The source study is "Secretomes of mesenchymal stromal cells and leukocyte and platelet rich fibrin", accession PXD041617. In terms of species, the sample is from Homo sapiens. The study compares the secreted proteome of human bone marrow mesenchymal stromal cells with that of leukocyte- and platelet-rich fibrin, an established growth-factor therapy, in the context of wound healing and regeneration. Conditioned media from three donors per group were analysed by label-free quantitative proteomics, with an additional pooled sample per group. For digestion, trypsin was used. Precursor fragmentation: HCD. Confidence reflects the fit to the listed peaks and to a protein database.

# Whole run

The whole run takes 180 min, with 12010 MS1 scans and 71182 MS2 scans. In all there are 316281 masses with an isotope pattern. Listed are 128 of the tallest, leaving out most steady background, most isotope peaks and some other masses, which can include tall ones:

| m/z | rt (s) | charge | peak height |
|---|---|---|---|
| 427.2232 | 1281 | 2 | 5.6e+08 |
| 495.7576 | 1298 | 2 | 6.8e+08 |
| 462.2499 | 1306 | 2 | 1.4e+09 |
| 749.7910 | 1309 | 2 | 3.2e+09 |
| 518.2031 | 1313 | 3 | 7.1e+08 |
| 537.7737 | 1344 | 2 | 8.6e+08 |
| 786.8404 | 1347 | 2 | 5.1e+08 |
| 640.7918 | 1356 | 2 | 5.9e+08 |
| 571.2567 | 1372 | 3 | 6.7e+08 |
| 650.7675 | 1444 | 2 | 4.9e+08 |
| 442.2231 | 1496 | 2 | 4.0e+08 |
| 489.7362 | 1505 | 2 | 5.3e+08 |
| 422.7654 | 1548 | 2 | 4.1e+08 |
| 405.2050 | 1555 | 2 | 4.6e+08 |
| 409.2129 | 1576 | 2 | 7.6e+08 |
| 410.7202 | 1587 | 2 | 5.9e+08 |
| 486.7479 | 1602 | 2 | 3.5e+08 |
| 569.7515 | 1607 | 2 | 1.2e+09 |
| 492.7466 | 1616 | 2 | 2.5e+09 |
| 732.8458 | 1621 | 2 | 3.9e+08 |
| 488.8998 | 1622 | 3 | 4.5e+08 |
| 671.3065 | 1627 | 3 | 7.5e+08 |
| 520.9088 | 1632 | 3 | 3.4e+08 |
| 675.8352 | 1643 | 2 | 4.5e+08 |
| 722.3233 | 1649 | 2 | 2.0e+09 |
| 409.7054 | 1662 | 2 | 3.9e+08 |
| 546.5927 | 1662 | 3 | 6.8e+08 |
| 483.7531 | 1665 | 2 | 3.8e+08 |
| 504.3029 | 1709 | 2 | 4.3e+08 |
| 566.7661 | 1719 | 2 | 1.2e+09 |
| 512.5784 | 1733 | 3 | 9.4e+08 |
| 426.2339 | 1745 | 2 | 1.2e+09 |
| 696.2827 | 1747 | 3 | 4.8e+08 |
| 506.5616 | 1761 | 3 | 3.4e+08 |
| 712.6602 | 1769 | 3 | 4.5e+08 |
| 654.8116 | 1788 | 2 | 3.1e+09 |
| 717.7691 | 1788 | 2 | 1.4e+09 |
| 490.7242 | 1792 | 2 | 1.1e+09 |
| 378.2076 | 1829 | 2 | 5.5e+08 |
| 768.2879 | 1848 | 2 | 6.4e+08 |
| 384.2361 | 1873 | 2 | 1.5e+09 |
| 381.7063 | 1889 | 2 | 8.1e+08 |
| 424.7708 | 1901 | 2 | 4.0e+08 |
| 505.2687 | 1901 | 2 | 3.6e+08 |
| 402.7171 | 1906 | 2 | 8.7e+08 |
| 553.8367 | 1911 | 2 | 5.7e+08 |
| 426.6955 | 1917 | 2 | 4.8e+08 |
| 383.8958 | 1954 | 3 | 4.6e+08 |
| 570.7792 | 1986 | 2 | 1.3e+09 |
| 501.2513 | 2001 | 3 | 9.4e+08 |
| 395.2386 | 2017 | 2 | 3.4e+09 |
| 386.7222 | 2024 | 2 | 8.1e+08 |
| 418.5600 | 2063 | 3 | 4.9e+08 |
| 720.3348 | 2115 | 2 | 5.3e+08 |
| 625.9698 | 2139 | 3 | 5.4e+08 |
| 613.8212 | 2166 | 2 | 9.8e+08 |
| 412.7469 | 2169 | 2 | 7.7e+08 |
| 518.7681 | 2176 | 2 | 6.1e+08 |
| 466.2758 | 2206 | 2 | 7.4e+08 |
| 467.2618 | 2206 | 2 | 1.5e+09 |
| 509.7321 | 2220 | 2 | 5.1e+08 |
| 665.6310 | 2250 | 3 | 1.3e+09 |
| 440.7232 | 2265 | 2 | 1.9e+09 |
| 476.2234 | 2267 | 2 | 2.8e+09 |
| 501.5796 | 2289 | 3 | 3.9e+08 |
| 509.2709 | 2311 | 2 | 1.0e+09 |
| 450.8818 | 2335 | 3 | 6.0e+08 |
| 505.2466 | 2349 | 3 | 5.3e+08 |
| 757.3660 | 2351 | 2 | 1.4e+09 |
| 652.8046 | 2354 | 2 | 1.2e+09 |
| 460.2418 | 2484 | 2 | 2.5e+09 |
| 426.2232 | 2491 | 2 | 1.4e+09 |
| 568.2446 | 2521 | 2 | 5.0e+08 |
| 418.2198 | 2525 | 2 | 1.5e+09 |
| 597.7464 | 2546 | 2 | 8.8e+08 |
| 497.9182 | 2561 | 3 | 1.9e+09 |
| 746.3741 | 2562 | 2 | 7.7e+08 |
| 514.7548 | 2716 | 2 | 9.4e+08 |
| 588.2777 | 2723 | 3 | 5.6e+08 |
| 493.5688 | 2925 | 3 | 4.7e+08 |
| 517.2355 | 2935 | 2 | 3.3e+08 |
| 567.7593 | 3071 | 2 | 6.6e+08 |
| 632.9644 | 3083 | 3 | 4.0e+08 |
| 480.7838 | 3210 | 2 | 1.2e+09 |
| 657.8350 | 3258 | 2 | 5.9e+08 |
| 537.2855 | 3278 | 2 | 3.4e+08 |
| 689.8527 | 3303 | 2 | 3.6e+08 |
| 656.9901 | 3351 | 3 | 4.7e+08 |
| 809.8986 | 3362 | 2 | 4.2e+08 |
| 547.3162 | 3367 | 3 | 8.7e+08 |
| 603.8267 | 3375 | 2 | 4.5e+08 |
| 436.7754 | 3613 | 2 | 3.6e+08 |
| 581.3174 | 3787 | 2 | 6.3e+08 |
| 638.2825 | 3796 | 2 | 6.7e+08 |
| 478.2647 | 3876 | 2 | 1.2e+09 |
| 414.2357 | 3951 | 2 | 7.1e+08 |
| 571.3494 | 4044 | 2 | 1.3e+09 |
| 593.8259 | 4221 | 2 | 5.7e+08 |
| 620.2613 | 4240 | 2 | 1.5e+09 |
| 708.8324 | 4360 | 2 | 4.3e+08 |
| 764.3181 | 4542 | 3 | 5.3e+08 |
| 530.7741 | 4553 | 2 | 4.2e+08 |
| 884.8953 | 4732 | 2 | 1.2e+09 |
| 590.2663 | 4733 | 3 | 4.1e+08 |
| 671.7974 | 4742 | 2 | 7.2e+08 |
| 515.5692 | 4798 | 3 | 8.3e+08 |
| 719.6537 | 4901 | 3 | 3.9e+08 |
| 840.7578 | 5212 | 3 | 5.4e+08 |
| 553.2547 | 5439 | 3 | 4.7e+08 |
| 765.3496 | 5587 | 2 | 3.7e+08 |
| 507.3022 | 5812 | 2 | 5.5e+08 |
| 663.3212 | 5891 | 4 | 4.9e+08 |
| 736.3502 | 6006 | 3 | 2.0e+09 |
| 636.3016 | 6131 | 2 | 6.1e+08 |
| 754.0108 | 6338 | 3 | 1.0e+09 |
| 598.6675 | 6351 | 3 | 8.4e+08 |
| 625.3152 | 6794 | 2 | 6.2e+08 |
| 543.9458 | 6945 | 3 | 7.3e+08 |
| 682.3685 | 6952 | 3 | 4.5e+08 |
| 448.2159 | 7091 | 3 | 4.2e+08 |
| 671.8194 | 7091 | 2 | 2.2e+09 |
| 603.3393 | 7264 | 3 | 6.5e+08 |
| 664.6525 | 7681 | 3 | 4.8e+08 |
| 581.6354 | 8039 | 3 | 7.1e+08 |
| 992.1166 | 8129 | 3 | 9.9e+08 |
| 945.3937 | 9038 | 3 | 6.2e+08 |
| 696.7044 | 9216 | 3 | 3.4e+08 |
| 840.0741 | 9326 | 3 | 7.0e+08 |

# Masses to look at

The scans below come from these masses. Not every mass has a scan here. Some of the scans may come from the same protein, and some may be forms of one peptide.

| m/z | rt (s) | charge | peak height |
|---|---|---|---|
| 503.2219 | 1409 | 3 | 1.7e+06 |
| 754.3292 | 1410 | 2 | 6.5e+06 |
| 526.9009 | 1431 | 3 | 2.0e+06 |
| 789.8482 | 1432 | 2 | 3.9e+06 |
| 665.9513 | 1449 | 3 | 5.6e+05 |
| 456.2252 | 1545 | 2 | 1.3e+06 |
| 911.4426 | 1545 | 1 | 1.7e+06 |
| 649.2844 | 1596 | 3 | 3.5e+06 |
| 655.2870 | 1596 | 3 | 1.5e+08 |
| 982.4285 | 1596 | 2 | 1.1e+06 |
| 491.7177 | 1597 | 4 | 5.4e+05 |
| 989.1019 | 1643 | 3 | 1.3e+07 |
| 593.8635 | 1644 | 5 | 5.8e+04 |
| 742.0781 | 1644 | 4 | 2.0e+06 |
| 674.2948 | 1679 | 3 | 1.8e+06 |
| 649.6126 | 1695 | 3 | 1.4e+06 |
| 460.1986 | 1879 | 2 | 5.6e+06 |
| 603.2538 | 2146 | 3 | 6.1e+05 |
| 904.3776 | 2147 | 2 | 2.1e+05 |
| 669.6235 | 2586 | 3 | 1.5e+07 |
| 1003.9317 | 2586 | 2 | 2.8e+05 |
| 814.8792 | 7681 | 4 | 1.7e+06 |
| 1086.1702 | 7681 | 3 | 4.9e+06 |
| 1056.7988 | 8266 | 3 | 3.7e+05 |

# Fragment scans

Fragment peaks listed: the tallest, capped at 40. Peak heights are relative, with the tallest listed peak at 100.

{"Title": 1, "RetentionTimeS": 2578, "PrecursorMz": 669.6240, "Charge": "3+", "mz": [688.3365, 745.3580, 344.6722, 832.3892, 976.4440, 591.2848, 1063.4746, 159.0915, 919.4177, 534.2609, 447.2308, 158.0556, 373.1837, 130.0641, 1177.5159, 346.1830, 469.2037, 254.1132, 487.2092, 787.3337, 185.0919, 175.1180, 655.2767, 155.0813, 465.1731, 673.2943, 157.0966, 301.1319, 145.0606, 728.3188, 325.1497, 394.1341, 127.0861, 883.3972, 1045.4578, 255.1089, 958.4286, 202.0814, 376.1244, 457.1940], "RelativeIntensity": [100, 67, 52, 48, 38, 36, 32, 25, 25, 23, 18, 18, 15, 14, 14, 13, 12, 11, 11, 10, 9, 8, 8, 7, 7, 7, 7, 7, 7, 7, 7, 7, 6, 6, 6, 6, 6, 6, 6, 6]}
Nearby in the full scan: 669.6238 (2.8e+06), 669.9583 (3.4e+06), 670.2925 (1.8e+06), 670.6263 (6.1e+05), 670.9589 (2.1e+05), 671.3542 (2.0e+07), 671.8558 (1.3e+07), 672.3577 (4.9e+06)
Leading candidate: (+43.01)-NPSSAGSWNSGSSGPGSTGNR (prob. 0.90)
Identified fragments:
175.1180,y1
346.1830,y3
447.2308,y4
534.2609,y5
591.2848,y6
688.3365,y7
344.6722,y7++
745.3580,y8
373.1837,y8++
832.3892,y9
919.4177,y10
976.4440,y11
1063.4746,y12
1177.5159,y13
158.0556,b1
255.1089,b2
958.4286,y11-H2O
1045.4578,y12-H2O
673.2943,y14-H2O++
127.0861,GP-CO internal
145.0606,GS internal
155.0813,GP internal
157.0966,PS-CO internal
185.0919,PS internal
202.0814,NS internal
301.1319,WN internal
159.0915,imm(W)

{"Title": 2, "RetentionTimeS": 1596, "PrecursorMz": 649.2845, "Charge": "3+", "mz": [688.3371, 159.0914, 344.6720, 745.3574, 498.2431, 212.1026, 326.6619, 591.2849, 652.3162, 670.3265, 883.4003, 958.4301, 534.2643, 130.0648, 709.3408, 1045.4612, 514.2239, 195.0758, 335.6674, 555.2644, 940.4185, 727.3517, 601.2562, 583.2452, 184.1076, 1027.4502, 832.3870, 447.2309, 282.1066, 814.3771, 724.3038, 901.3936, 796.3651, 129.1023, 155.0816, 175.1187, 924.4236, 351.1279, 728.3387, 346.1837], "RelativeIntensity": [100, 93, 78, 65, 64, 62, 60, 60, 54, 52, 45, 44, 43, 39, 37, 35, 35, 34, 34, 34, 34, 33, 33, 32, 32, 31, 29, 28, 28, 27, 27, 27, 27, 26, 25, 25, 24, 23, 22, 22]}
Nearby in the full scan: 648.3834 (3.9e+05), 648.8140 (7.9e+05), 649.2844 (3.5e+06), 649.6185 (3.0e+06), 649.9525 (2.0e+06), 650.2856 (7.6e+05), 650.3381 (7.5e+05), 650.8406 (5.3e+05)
Leading candidate: NPSSAGSWNSGS(-18.01)SGPGSTGNR (prob. 0.45); NPSSAGSWNSGSS(-18.01)GPGSTGNR (prob. 0.40)
These differ only in where the modification sits.
Identified fragments (top candidate):
175.1187,y1
346.1837,y3
447.2309,y4
534.2643,y5
591.2849,y6
688.3371,y7
344.6720,y7++
745.3574,y8
832.3870,y9
958.4301,y11
1045.4612,y12
212.1026,b2
514.2239,b6
601.2562,b7
670.3265,y7-H2O
335.6674,y7-H2O++
727.3517,y8-H2O
728.3387,y8-NH3
814.3771,y9-H2O
883.4003,y10-H2O
940.4185,y11-H2O
1027.4502,y12-H2O
195.0758,b2-NH3
282.1066,b3-NH3
583.2452,b7-H2O
184.1076,a2
155.0816,GP internal
159.0914,imm(W)

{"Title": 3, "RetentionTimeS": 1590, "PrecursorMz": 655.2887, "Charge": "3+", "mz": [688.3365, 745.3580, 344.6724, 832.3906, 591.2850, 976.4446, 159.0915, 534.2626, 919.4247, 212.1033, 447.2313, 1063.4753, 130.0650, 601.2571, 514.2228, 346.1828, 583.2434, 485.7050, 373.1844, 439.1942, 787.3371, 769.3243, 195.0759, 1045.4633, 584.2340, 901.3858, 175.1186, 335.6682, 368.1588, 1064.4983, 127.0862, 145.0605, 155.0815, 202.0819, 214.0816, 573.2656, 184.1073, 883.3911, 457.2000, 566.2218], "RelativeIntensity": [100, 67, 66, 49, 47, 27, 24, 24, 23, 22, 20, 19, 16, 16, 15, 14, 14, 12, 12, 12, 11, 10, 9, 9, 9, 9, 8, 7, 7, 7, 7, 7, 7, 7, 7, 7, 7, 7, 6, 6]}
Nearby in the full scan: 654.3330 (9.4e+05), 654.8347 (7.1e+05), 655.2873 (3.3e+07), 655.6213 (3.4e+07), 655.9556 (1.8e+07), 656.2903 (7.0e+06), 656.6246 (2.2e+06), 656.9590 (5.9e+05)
Against scan 1, the neutral mass is about 43.01 Da lighter. Shared peaks include scan 1's y7, y7++, y8, y8++, y9, y10, y11 and y12. Shifted by that mass: that scan's b2 to 212.1033.
Leading candidate: NPSSAGSWNSGSSGPGSTGNR (prob. 0.98)
Identified fragments:
175.1186,y1
346.1828,y3
447.2313,y4
534.2626,y5
591.2850,y6
688.3365,y7
344.6724,y7++
745.3580,y8
373.1844,y8++
832.3906,y9
919.4247,y10
976.4446,y11
1063.4753,y12
212.1033,b2
457.2000,b5
514.2228,b6
601.2571,b7
787.3371,b8
901.3858,b9
335.6682,y7-H2O++
1045.4633,y12-H2O
195.0759,b2-NH3
368.1588,b4-H2O
439.1942,b5-H2O
583.2434,b7-H2O
584.2340,b7-NH3
769.3243,b8-H2O
184.1073,a2
573.2656,a7
127.0862,GP-CO internal
145.0605,GS internal
155.0815,GP internal
202.0819,NS internal
159.0915,imm(W)

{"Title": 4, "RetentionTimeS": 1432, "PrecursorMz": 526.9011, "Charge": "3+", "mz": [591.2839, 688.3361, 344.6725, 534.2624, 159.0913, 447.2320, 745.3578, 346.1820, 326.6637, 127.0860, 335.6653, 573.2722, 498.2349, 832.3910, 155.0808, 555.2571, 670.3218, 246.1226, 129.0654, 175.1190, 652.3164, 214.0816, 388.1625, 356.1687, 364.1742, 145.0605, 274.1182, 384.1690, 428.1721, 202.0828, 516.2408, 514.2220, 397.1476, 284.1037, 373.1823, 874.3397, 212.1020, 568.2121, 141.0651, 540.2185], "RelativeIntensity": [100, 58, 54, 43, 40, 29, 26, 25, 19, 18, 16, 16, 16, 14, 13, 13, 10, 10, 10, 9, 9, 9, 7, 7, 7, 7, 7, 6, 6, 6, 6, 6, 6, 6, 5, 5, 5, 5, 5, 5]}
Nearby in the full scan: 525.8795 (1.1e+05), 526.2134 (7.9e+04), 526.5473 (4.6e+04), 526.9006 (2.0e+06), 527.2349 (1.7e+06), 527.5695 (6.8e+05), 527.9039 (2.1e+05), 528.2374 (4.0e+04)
Against scan 3, the neutral mass is about 385.16 Da lighter. Shared peaks include that scan's y4, y5, y6, y7, y7++, y8, y8++ and y9. Moved by the same mass: scan 3's b6 to 129.0654 (b2 here).
Leading candidate: AGSWNSGSSGPGSTGNR (prob. 0.99)
Identified fragments:
175.1190,y1
346.1820,y3
447.2320,y4
534.2624,y5
591.2839,y6
688.3361,y7
344.6725,y7++
745.3578,y8
373.1823,y8++
832.3910,y9
129.0654,b2
573.2722,y6-H2O
670.3218,y7-H2O
335.6653,y7-H2O++
364.1742,y8-H2O++
384.1690,b4-H2O
874.3397,b10-NH3
127.0860,GP-CO internal
145.0605,GS internal
155.0808,GP internal
202.0828,NS internal
212.1020,GPG internal
246.1226,SW-CO internal
274.1182,SW internal
388.1625,SWN internal
514.2220,PGSTGN internal
159.0913,imm(W)

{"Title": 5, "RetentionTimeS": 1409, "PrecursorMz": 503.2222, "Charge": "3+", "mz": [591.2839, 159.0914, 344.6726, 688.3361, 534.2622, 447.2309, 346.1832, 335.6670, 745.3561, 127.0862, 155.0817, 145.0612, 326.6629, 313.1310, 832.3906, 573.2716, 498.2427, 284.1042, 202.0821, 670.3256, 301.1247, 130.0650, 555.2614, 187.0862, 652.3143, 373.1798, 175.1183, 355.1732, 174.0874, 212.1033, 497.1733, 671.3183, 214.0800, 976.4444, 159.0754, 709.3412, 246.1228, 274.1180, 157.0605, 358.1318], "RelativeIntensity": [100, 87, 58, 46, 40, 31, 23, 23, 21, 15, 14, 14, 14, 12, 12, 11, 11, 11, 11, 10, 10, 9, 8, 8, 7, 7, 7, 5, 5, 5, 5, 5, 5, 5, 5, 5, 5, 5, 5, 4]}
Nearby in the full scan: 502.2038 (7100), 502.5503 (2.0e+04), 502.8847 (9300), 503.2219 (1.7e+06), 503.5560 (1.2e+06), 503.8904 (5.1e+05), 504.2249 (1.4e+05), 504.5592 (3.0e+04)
Compared with scan 4, this peptide measures about 71.04 Da lighter. Shared peaks include that scan's y4, y5, y6, y7, y7++, y8, y8++ and y9.
Leading candidate: GSWNSGSSGPGSTGNR (prob. 0.99)
Identified fragments:
175.1183,y1
346.1832,y3
447.2309,y4
534.2622,y5
591.2839,y6
688.3361,y7
344.6726,y7++
745.3561,y8
373.1798,y8++
832.3906,y9
976.4444,y11
145.0612,b2
573.2716,y6-H2O
670.3256,y7-H2O
335.6670,y7-H2O++
313.1310,b3-H2O
127.0862,GP-CO internal
155.0817,GP internal
159.0754,TG internal
174.0874,NS-CO internal
202.0821,NS internal
212.1033,GPG internal
246.1228,SW-CO internal
274.1180,SW internal
159.0914,imm(W)

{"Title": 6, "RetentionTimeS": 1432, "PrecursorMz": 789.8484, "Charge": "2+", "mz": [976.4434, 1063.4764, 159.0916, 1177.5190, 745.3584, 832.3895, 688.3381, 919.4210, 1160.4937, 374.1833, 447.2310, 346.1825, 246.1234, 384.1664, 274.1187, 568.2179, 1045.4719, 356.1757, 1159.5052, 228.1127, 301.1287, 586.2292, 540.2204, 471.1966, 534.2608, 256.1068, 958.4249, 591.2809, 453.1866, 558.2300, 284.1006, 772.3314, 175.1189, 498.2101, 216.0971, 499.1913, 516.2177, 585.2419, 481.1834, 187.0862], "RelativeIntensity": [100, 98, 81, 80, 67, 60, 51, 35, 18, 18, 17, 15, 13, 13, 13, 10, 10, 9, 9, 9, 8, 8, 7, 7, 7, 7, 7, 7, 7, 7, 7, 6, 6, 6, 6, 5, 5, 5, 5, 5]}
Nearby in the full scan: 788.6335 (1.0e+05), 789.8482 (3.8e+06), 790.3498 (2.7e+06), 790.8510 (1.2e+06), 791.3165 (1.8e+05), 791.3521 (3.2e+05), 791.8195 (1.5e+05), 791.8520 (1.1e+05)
Same neutral mass as scan 4, at another charge and at about the same time. Shared peaks include scan 4's y1, y3, y4, y5, y6, y7, y8 and y9.
Leading candidate: AGSWNSGSSGPGSTGNR (prob. 0.99)
Identified fragments:
175.1189,y1
346.1825,y3
447.2310,y4
534.2608,y5
591.2809,y6
688.3381,y7
745.3584,y8
832.3895,y9
919.4210,y10
976.4434,y11
1063.4764,y12
1177.5190,y13
216.0971,b3
516.2177,b5
958.4249,y11-H2O
1045.4719,y12-H2O
1159.5052,y13-H2O
1160.4937,y13-NH3
384.1664,b4-H2O
498.2101,b5-H2O
499.1913,b5-NH3
585.2419,b6-H2O
586.2292,b6-NH3
246.1234,SW-CO internal
256.1068,SW-H2O internal
274.1187,SW internal
301.1287,WN internal
159.0916,imm(W)

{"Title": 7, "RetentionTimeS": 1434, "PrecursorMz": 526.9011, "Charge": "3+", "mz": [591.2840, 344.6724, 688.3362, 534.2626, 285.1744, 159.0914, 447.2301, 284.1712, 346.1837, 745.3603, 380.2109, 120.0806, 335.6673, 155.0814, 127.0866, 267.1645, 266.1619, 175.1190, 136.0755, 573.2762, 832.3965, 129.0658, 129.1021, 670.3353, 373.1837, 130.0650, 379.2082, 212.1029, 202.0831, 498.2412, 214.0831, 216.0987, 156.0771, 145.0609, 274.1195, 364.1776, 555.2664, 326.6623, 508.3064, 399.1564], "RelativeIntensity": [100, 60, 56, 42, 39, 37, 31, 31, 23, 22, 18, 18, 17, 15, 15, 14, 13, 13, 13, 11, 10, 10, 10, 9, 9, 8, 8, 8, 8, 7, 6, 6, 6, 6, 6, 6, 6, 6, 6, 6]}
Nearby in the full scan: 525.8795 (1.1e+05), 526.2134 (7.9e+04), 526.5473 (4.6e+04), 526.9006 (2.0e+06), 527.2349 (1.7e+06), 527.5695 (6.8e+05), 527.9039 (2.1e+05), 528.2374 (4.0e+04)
Same precursor as scan 4 and at about the same time. Recurring here: scan 4's y4, y5, y6, y7, y7++, y8, y8++ and y9.
Leading candidate: AGSWNSGSSGPGSTGNR (prob. 0.99)
Identified fragments:
175.1190,y1
346.1837,y3
447.2301,y4
534.2626,y5
591.2840,y6
688.3362,y7
344.6724,y7++
745.3603,y8
373.1837,y8++
832.3965,y9
129.0658,b2
216.0987,b3
573.2762,y6-H2O
335.6673,y7-H2O++
364.1776,y8-H2O++
127.0866,GP-CO internal
145.0609,GS internal
155.0814,GP internal
202.0831,NS internal
212.1029,GPG internal
274.1195,SW internal
159.0914,imm(W)

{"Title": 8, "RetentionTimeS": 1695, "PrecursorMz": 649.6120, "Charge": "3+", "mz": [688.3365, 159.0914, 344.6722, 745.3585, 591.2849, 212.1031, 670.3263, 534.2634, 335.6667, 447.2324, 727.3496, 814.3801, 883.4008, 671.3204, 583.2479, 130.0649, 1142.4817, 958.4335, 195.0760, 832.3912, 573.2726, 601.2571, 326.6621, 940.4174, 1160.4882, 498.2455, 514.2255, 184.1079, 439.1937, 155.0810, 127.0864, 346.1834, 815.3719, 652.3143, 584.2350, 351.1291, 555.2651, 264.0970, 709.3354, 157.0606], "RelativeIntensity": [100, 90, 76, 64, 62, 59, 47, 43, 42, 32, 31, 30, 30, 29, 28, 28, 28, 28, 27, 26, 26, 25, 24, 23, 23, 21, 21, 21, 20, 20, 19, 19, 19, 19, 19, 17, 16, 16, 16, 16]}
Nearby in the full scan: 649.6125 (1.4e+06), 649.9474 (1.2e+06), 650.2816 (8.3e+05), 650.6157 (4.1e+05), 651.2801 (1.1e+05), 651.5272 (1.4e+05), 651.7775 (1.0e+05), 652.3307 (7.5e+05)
Relative to scan 3, this peptide measures about 17.03 Da lighter. The peaks in common include scan 3's y3, y4, y5, y6, y7, y7++, y8 and y9.
Leading candidate: NPSSAGSWN(-17.03)SGSSGPGSTGNR (prob. 0.70)
Identified fragments:
346.1834,y3
447.2324,y4
534.2634,y5
591.2849,y6
688.3365,y7
344.6722,y7++
745.3585,y8
832.3912,y9
1160.4882,y13
212.1031,b2
514.2255,b6
601.2571,b7
573.2726,y6-H2O
670.3263,y7-H2O
335.6667,y7-H2O++
727.3496,y8-H2O
814.3801,y9-H2O
815.3719,y9-NH3
958.4335,y11-H2O
1142.4817,y13-H2O
195.0760,b2-NH3
439.1937,b5-H2O
583.2479,b7-H2O
584.2350,b7-NH3
184.1079,a2
127.0864,GP-CO internal
155.0810,GP internal
159.0914,imm(W)

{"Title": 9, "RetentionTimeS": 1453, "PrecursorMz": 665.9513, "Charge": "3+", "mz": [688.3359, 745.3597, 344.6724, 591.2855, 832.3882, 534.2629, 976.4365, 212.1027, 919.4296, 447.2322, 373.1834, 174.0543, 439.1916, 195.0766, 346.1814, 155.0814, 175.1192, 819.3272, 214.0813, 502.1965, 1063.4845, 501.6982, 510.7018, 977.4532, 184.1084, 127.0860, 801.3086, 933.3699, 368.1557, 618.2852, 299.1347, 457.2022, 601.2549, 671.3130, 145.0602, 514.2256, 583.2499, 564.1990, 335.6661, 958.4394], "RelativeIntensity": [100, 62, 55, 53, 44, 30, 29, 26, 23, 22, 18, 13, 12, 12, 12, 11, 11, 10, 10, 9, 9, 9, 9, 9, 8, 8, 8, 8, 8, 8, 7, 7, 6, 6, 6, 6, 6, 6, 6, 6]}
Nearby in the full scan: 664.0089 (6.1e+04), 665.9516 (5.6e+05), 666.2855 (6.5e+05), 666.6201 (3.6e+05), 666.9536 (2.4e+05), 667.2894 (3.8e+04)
Against scan 3, the neutral mass is about 31.99 Da heavier. The peaks in common include scan 3's y7, y7++, y8, y8++, y9, y10, y11 and y12. Shifted by that mass: scan 3's b8 to 819.3272, b9 to 933.3699.
Leading candidate: NPSSAGSW(+31.99)NSGSSGPGSTGNR (prob. 0.90)
Identified fragments:
175.1192,y1
346.1814,y3
447.2322,y4
534.2629,y5
591.2855,y6
688.3359,y7
344.6724,y7++
745.3597,y8
373.1834,y8++
832.3882,y9
919.4296,y10
976.4365,y11
1063.4845,y12
212.1027,b2
299.1347,b3
457.2022,b5
514.2256,b6
601.2549,b7
819.3272,b8
933.3699,b9
671.3130,y7-NH3
335.6661,y7-H2O++
958.4394,y11-H2O
195.0766,b2-NH3
368.1557,b4-H2O
439.1916,b5-H2O
583.2499,b7-H2O
801.3086,b8-H2O
184.1084,a2
127.0860,GP-CO internal
145.0602,GS internal
155.0814,GP internal

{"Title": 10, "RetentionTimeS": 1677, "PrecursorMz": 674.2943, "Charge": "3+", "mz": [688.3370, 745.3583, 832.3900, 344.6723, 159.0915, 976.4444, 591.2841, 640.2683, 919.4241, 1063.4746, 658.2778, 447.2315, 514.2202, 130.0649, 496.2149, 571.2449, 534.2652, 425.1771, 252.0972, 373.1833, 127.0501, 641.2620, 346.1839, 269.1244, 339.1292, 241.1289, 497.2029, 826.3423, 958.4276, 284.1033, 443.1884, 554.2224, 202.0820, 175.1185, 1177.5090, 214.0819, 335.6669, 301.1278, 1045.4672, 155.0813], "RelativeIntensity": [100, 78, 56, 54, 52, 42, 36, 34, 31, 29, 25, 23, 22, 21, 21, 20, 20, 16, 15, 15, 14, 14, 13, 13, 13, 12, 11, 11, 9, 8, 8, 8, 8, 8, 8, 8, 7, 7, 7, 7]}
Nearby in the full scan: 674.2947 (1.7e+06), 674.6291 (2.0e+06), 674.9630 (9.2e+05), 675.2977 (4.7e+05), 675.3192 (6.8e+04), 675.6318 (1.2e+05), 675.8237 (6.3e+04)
Relative to scan 3, this peptide measures about 57.02 Da heavier. Recurring here: that scan's y7, y7++, y8, y8++, y9, y10, y11 and y12. Shifted by that mass: scan 3's b2 to 269.1244, b5 to 514.2202, b6 to 571.2449, b7 to 658.2778.
Leading candidate: (+57.02)-NPSSAGSWNSGSSGPGSTGNR (prob. 0.70)
Identified fragments:
175.1185,y1
346.1839,y3
447.2315,y4
534.2652,y5
591.2841,y6
688.3370,y7
344.6723,y7++
745.3583,y8
373.1833,y8++
832.3900,y9
919.4241,y10
976.4444,y11
1063.4746,y12
1177.5090,y13
269.1244,b2
443.1884,b4
514.2202,b5
571.2449,b6
658.2778,b7
335.6669,y7-H2O++
958.4276,y11-H2O
1045.4672,y12-H2O
252.0972,b2-NH3
339.1292,b3-NH3
425.1771,b4-H2O
496.2149,b5-H2O
497.2029,b5-NH3
554.2224,b6-NH3
640.2683,b7-H2O
826.3423,b8-H2O
241.1289,a2
155.0813,GP internal
202.0820,NS internal
301.1278,WN internal
159.0915,imm(W)

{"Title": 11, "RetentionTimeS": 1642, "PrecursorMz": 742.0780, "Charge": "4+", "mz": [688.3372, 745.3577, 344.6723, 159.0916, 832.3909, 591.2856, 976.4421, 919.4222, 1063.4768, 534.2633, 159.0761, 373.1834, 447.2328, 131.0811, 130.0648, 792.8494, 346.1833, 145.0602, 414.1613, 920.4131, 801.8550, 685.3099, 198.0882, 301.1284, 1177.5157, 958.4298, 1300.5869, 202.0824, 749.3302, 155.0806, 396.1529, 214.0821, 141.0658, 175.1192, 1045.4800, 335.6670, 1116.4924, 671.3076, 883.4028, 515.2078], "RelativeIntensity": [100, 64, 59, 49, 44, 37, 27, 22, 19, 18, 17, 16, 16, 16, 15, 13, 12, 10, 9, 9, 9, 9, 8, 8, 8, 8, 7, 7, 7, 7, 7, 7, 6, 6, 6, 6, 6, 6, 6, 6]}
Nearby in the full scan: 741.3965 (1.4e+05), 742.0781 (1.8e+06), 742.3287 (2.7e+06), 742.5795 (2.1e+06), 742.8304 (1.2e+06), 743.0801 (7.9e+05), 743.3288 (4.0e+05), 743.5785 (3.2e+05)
Against scan 3, this peptide measures about 1001.44 Da heavier. Shared peaks include scan 3's y7, y7++, y8, y8++, y9, y10, y11 and y12.
Leading candidate: GTGSETESPRNPSSAGSWNSGSSGPGSTGNR (prob. 0.99)
Identified fragments:
175.1192,y1
346.1833,y3
447.2328,y4
534.2633,y5
591.2856,y6
688.3372,y7
344.6723,y7++
745.3577,y8
373.1834,y8++
832.3909,y9
919.4222,y10
976.4421,y11
1063.4768,y12
1177.5157,y13
159.0761,b2
1116.4924,b11
1300.5869,b13
801.8550,b17++
671.3076,y7-NH3
335.6670,y7-H2O++
958.4298,y11-H2O
141.0658,b2-H2O
198.0882,b3-H2O
414.1613,b5-H2O
515.2078,b6-H2O
749.3302,b16-H2O++
792.8494,b17-H2O++
131.0811,a2
145.0602,GS internal
155.0806,GP internal
202.0824,NS internal
301.1284,WN internal
159.0916,imm(W)

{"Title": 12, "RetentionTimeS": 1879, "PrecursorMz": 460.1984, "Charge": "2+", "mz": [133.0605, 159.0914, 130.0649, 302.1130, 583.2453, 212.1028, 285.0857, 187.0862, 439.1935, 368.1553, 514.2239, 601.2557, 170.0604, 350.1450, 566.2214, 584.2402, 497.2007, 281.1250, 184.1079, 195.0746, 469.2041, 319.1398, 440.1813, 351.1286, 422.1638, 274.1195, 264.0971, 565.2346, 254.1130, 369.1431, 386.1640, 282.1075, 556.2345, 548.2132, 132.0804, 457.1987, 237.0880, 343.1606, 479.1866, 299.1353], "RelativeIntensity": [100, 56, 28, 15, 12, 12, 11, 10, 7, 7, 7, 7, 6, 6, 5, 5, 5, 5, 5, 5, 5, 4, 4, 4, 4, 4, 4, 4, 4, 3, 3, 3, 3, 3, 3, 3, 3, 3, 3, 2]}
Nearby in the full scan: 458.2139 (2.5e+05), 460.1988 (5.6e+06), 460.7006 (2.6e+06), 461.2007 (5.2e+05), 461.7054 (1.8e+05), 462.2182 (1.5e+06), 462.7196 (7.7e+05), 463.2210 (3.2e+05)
Against scan 3, the neutral mass is about 1044.46 Da lighter. Recurring here: that scan's b2, b5, b6 and b7.
Leading candidate: NPSSAGSWN (prob. 0.99)
Identified fragments:
133.0605,y1
319.1398,y2
212.1028,b2
299.1353,b3
386.1640,b4
457.1987,b5
514.2239,b6
601.2557,b7
302.1130,y2-NH3
195.0746,b2-NH3
281.1250,b3-H2O
282.1075,b3-NH3
368.1553,b4-H2O
369.1431,b4-NH3
439.1935,b5-H2O
440.1813,b5-NH3
497.2007,b6-NH3
583.2453,b7-H2O
184.1079,a2
274.1195,SW internal
343.1606,PSSA internal
159.0914,imm(W)

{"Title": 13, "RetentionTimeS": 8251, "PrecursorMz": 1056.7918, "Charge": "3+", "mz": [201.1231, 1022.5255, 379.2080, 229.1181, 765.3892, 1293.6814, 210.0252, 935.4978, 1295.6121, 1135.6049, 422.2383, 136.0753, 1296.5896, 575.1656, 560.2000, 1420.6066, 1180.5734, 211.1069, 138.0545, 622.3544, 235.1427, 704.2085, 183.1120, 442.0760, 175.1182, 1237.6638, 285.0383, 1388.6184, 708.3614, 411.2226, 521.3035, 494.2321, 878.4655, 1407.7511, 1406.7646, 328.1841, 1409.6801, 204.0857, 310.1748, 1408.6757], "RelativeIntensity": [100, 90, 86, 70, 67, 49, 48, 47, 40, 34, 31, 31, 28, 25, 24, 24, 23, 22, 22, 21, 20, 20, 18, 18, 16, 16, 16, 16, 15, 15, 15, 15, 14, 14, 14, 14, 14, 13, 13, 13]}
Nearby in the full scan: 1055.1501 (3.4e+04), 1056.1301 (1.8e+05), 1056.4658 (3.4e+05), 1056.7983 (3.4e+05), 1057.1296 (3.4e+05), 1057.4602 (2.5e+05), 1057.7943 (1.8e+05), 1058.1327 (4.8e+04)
Leading candidate: EVVTSEDGSDC(+57.02)PEAM(+15.99)DLGTLSGIGTLDGFR plus an aluminium ion in place of three protons (+23.958 Da), site not determined (prob. 0.35)
Identified fragments:
175.1182,y1
379.2080,y3
494.2321,y4
708.3614,y6
765.3892,y7
878.4655,y8
935.4978,y9
1022.5255,y10
1135.6049,y11
1293.6814,y13
1406.7646,y14
229.1181,b2
328.1841,b3
211.1069,b2-H2O
310.1748,b3-H2O
411.2226,b4-H2O
201.1231,a2
560.2000,PEAM(+15.99)D internal

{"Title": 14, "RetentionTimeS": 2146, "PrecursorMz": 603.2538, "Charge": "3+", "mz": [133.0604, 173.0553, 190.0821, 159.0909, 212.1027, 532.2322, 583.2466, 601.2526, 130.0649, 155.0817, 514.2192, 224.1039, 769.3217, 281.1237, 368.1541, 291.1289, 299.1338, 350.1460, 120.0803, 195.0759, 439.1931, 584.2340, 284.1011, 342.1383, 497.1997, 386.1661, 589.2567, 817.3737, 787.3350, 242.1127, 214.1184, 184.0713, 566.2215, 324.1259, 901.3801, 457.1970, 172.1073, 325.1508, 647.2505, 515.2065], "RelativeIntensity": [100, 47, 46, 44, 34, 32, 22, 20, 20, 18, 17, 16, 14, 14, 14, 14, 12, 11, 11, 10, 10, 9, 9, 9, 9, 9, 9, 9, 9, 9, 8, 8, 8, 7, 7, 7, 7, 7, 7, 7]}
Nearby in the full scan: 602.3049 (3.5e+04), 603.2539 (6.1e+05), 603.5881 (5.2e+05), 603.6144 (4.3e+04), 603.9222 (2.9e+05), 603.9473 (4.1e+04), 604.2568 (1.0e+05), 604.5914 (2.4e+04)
Compared with scan 3, the neutral mass is about 156.10 Da lighter. Recurring here: scan 3's b2, b6, b7, b8 and b9. Shifted by that mass: that scan's y3 to 190.0821 (y2 here), y4 to 291.1289 (y3 here), y7 to 532.2322 (y6 here), y8 to 589.2567 (y7 here).
Leading candidate: NPSSAGSWNSGSSGPGSTGN (prob. 0.99)
Identified fragments:
133.0604,y1
190.0821,y2
291.1289,y3
532.2322,y6
589.2567,y7
212.1027,b2
299.1338,b3
386.1661,b4
514.2192,b6
601.2526,b7
787.3350,b8
901.3801,b9
173.0553,y2-NH3
515.2065,y6-NH3
195.0759,b2-NH3
281.1237,b3-H2O
368.1541,b4-H2O
439.1931,b5-H2O
497.1997,b6-NH3
583.2466,b7-H2O
584.2340,b7-NH3
769.3217,b8-H2O
155.0817,GP internal
224.1039,SGP-H2O internal
242.1127,SGP internal
159.0909,imm(W)

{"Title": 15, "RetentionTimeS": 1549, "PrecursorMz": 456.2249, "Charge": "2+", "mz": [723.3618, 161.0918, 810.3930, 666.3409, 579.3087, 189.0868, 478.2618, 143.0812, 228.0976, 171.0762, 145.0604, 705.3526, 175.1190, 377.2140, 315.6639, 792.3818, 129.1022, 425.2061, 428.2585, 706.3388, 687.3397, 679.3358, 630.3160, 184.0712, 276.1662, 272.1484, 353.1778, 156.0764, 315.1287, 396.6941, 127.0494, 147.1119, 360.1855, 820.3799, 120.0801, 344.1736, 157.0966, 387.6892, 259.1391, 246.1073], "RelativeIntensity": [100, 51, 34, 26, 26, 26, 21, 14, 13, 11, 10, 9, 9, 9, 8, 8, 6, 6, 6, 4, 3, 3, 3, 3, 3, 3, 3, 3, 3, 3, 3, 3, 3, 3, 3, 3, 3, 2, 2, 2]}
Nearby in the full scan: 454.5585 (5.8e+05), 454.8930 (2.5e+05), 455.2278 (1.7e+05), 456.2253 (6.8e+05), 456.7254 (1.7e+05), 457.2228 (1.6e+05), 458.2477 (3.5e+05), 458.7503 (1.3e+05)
Leading candidate: TSGSTTTTR (prob. 0.99)
Identified fragments:
175.1190,y1
276.1662,y2
377.2140,y3
478.2618,y4
579.3087,y5
666.3409,y6
723.3618,y7
810.3930,y8
189.0868,b2
246.1073,b3
259.1391,y2-NH3
360.1855,y3-NH3
705.3526,y7-H2O
706.3388,y7-NH3
353.1778,y7-H2O++
792.3818,y8-H2O
396.6941,y8-H2O++
171.0762,b2-H2O
228.0976,b3-H2O
315.1287,b4-H2O
161.0918,a2
127.0494,SG-H2O internal
145.0604,SG internal

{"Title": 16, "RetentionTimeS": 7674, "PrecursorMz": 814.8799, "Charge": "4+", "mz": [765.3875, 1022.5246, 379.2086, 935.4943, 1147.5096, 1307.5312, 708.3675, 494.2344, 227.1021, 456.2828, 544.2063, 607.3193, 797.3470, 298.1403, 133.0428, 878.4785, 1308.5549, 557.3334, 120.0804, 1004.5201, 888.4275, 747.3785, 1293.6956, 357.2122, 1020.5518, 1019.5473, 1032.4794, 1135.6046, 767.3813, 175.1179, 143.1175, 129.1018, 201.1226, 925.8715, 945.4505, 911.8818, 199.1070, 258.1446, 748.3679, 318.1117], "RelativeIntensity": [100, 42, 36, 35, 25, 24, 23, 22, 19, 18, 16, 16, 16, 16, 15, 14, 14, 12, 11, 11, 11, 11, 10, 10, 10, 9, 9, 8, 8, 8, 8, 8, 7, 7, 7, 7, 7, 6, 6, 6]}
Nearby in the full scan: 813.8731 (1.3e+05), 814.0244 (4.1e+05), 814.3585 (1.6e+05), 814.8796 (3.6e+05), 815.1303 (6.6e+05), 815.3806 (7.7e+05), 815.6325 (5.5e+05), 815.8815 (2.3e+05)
Leading candidate: KEVVTSEDGSDC(+57.02)PEAMDLGTLSGIGTLDGFR (prob. 0.99)
Identified fragments:
175.1179,y1
379.2086,y3
494.2344,y4
607.3193,y5
708.3675,y6
765.3875,y7
878.4785,y8
935.4943,y9
1022.5246,y10
1135.6046,y11
258.1446,b2
357.2122,b3
456.2828,b4
557.3334,b5
888.4275,b8
945.4505,b9
1032.4794,b10
1147.5096,b11
1307.5312,b12
925.8715,b17++
747.3785,y7-H2O
748.3679,y7-NH3
1004.5201,y10-H2O
199.1070,PE-CO internal
201.1226,VT internal
227.1021,PE internal
298.1403,PEA internal
318.1117,AMD internal
544.2063,PEAMD internal
120.0804,imm(F)
133.0428,imm(C(cam))

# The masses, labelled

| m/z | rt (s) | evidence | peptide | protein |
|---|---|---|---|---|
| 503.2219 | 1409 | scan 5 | GSWNSGSSGPGSTGNR | FGA |
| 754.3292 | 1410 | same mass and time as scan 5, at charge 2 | GSWNSGSSGPGSTGNR | FGA |
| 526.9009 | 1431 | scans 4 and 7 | AGSWNSGSSGPGSTGNR | FGA |
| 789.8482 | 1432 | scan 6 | AGSWNSGSSGPGSTGNR | FGA |
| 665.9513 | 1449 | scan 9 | NPSSAGSW(+31.99)NSGSSGPGSTGNR | FGA |
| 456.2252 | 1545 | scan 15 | TSGSTTTTR | FGA |
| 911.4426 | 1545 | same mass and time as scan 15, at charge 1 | TSGSTTTTR | FGA |
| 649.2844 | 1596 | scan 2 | NPSSAGSWNSGS(-18.01)SGPGSTGNR (site uncertain) | FGA |
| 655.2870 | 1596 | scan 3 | NPSSAGSWNSGSSGPGSTGNR | FGA |
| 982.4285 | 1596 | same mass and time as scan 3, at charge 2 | NPSSAGSWNSGSSGPGSTGNR | FGA |
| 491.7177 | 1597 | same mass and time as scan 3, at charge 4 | NPSSAGSWNSGSSGPGSTGNR | FGA |
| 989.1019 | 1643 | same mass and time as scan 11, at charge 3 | GTGSETESPRNPSSAGSWNSGSSGPGSTGNR | FGA |
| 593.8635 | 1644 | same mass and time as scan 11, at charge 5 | GTGSETESPRNPSSAGSWNSGSSGPGSTGNR | FGA |
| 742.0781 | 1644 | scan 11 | GTGSETESPRNPSSAGSWNSGSSGPGSTGNR | FGA |
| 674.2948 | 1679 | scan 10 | (+57.02)-NPSSAGSWNSGSSGPGSTGNR (uncertain) | FGA, if the peptide is right |
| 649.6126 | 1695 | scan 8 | NPSSAGSWN(-17.03)SGSSGPGSTGNR (uncertain) | FGA, if the peptide is right |
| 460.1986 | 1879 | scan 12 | NPSSAGSWN | FGA |
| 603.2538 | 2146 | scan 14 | NPSSAGSWNSGSSGPGSTGN | FGA |
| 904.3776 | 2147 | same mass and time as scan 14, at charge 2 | NPSSAGSWNSGSSGPGSTGN | FGA |
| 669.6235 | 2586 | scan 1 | (+43.01)-NPSSAGSWNSGSSGPGSTGNR | FGA |
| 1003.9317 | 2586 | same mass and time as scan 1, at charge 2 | (+43.01)-NPSSAGSWNSGSSGPGSTGNR | FGA |
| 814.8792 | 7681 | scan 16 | KEVVTSEDGSDC(+57.02)PEAMDLGTLSGIGTLDGFR | FGA |
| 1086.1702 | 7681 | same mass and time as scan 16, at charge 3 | KEVVTSEDGSDC(+57.02)PEAMDLGTLSGIGTLDGFR | FGA |
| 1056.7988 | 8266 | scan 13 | EVVTSEDGSDC(+57.02)PEAM(+15.99)DLGTLSGIGTLDGFR, carrying an aluminium ion in place of three protons (+23.958 Da) at an undetermined site (only a guess) | FGA, if the peptide is right |

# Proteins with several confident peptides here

- Scans 1, 2, 3, 4, 5, 6, 7, 9, 11, 12, 14, 15 and 16: 8 peptides of Fibrinogen alpha chain (FGA, P02671). These scans cover residues 278-308, 450-458 and 480-510 of its 866 residues. Scans 8, 10 and 13 may belong here too.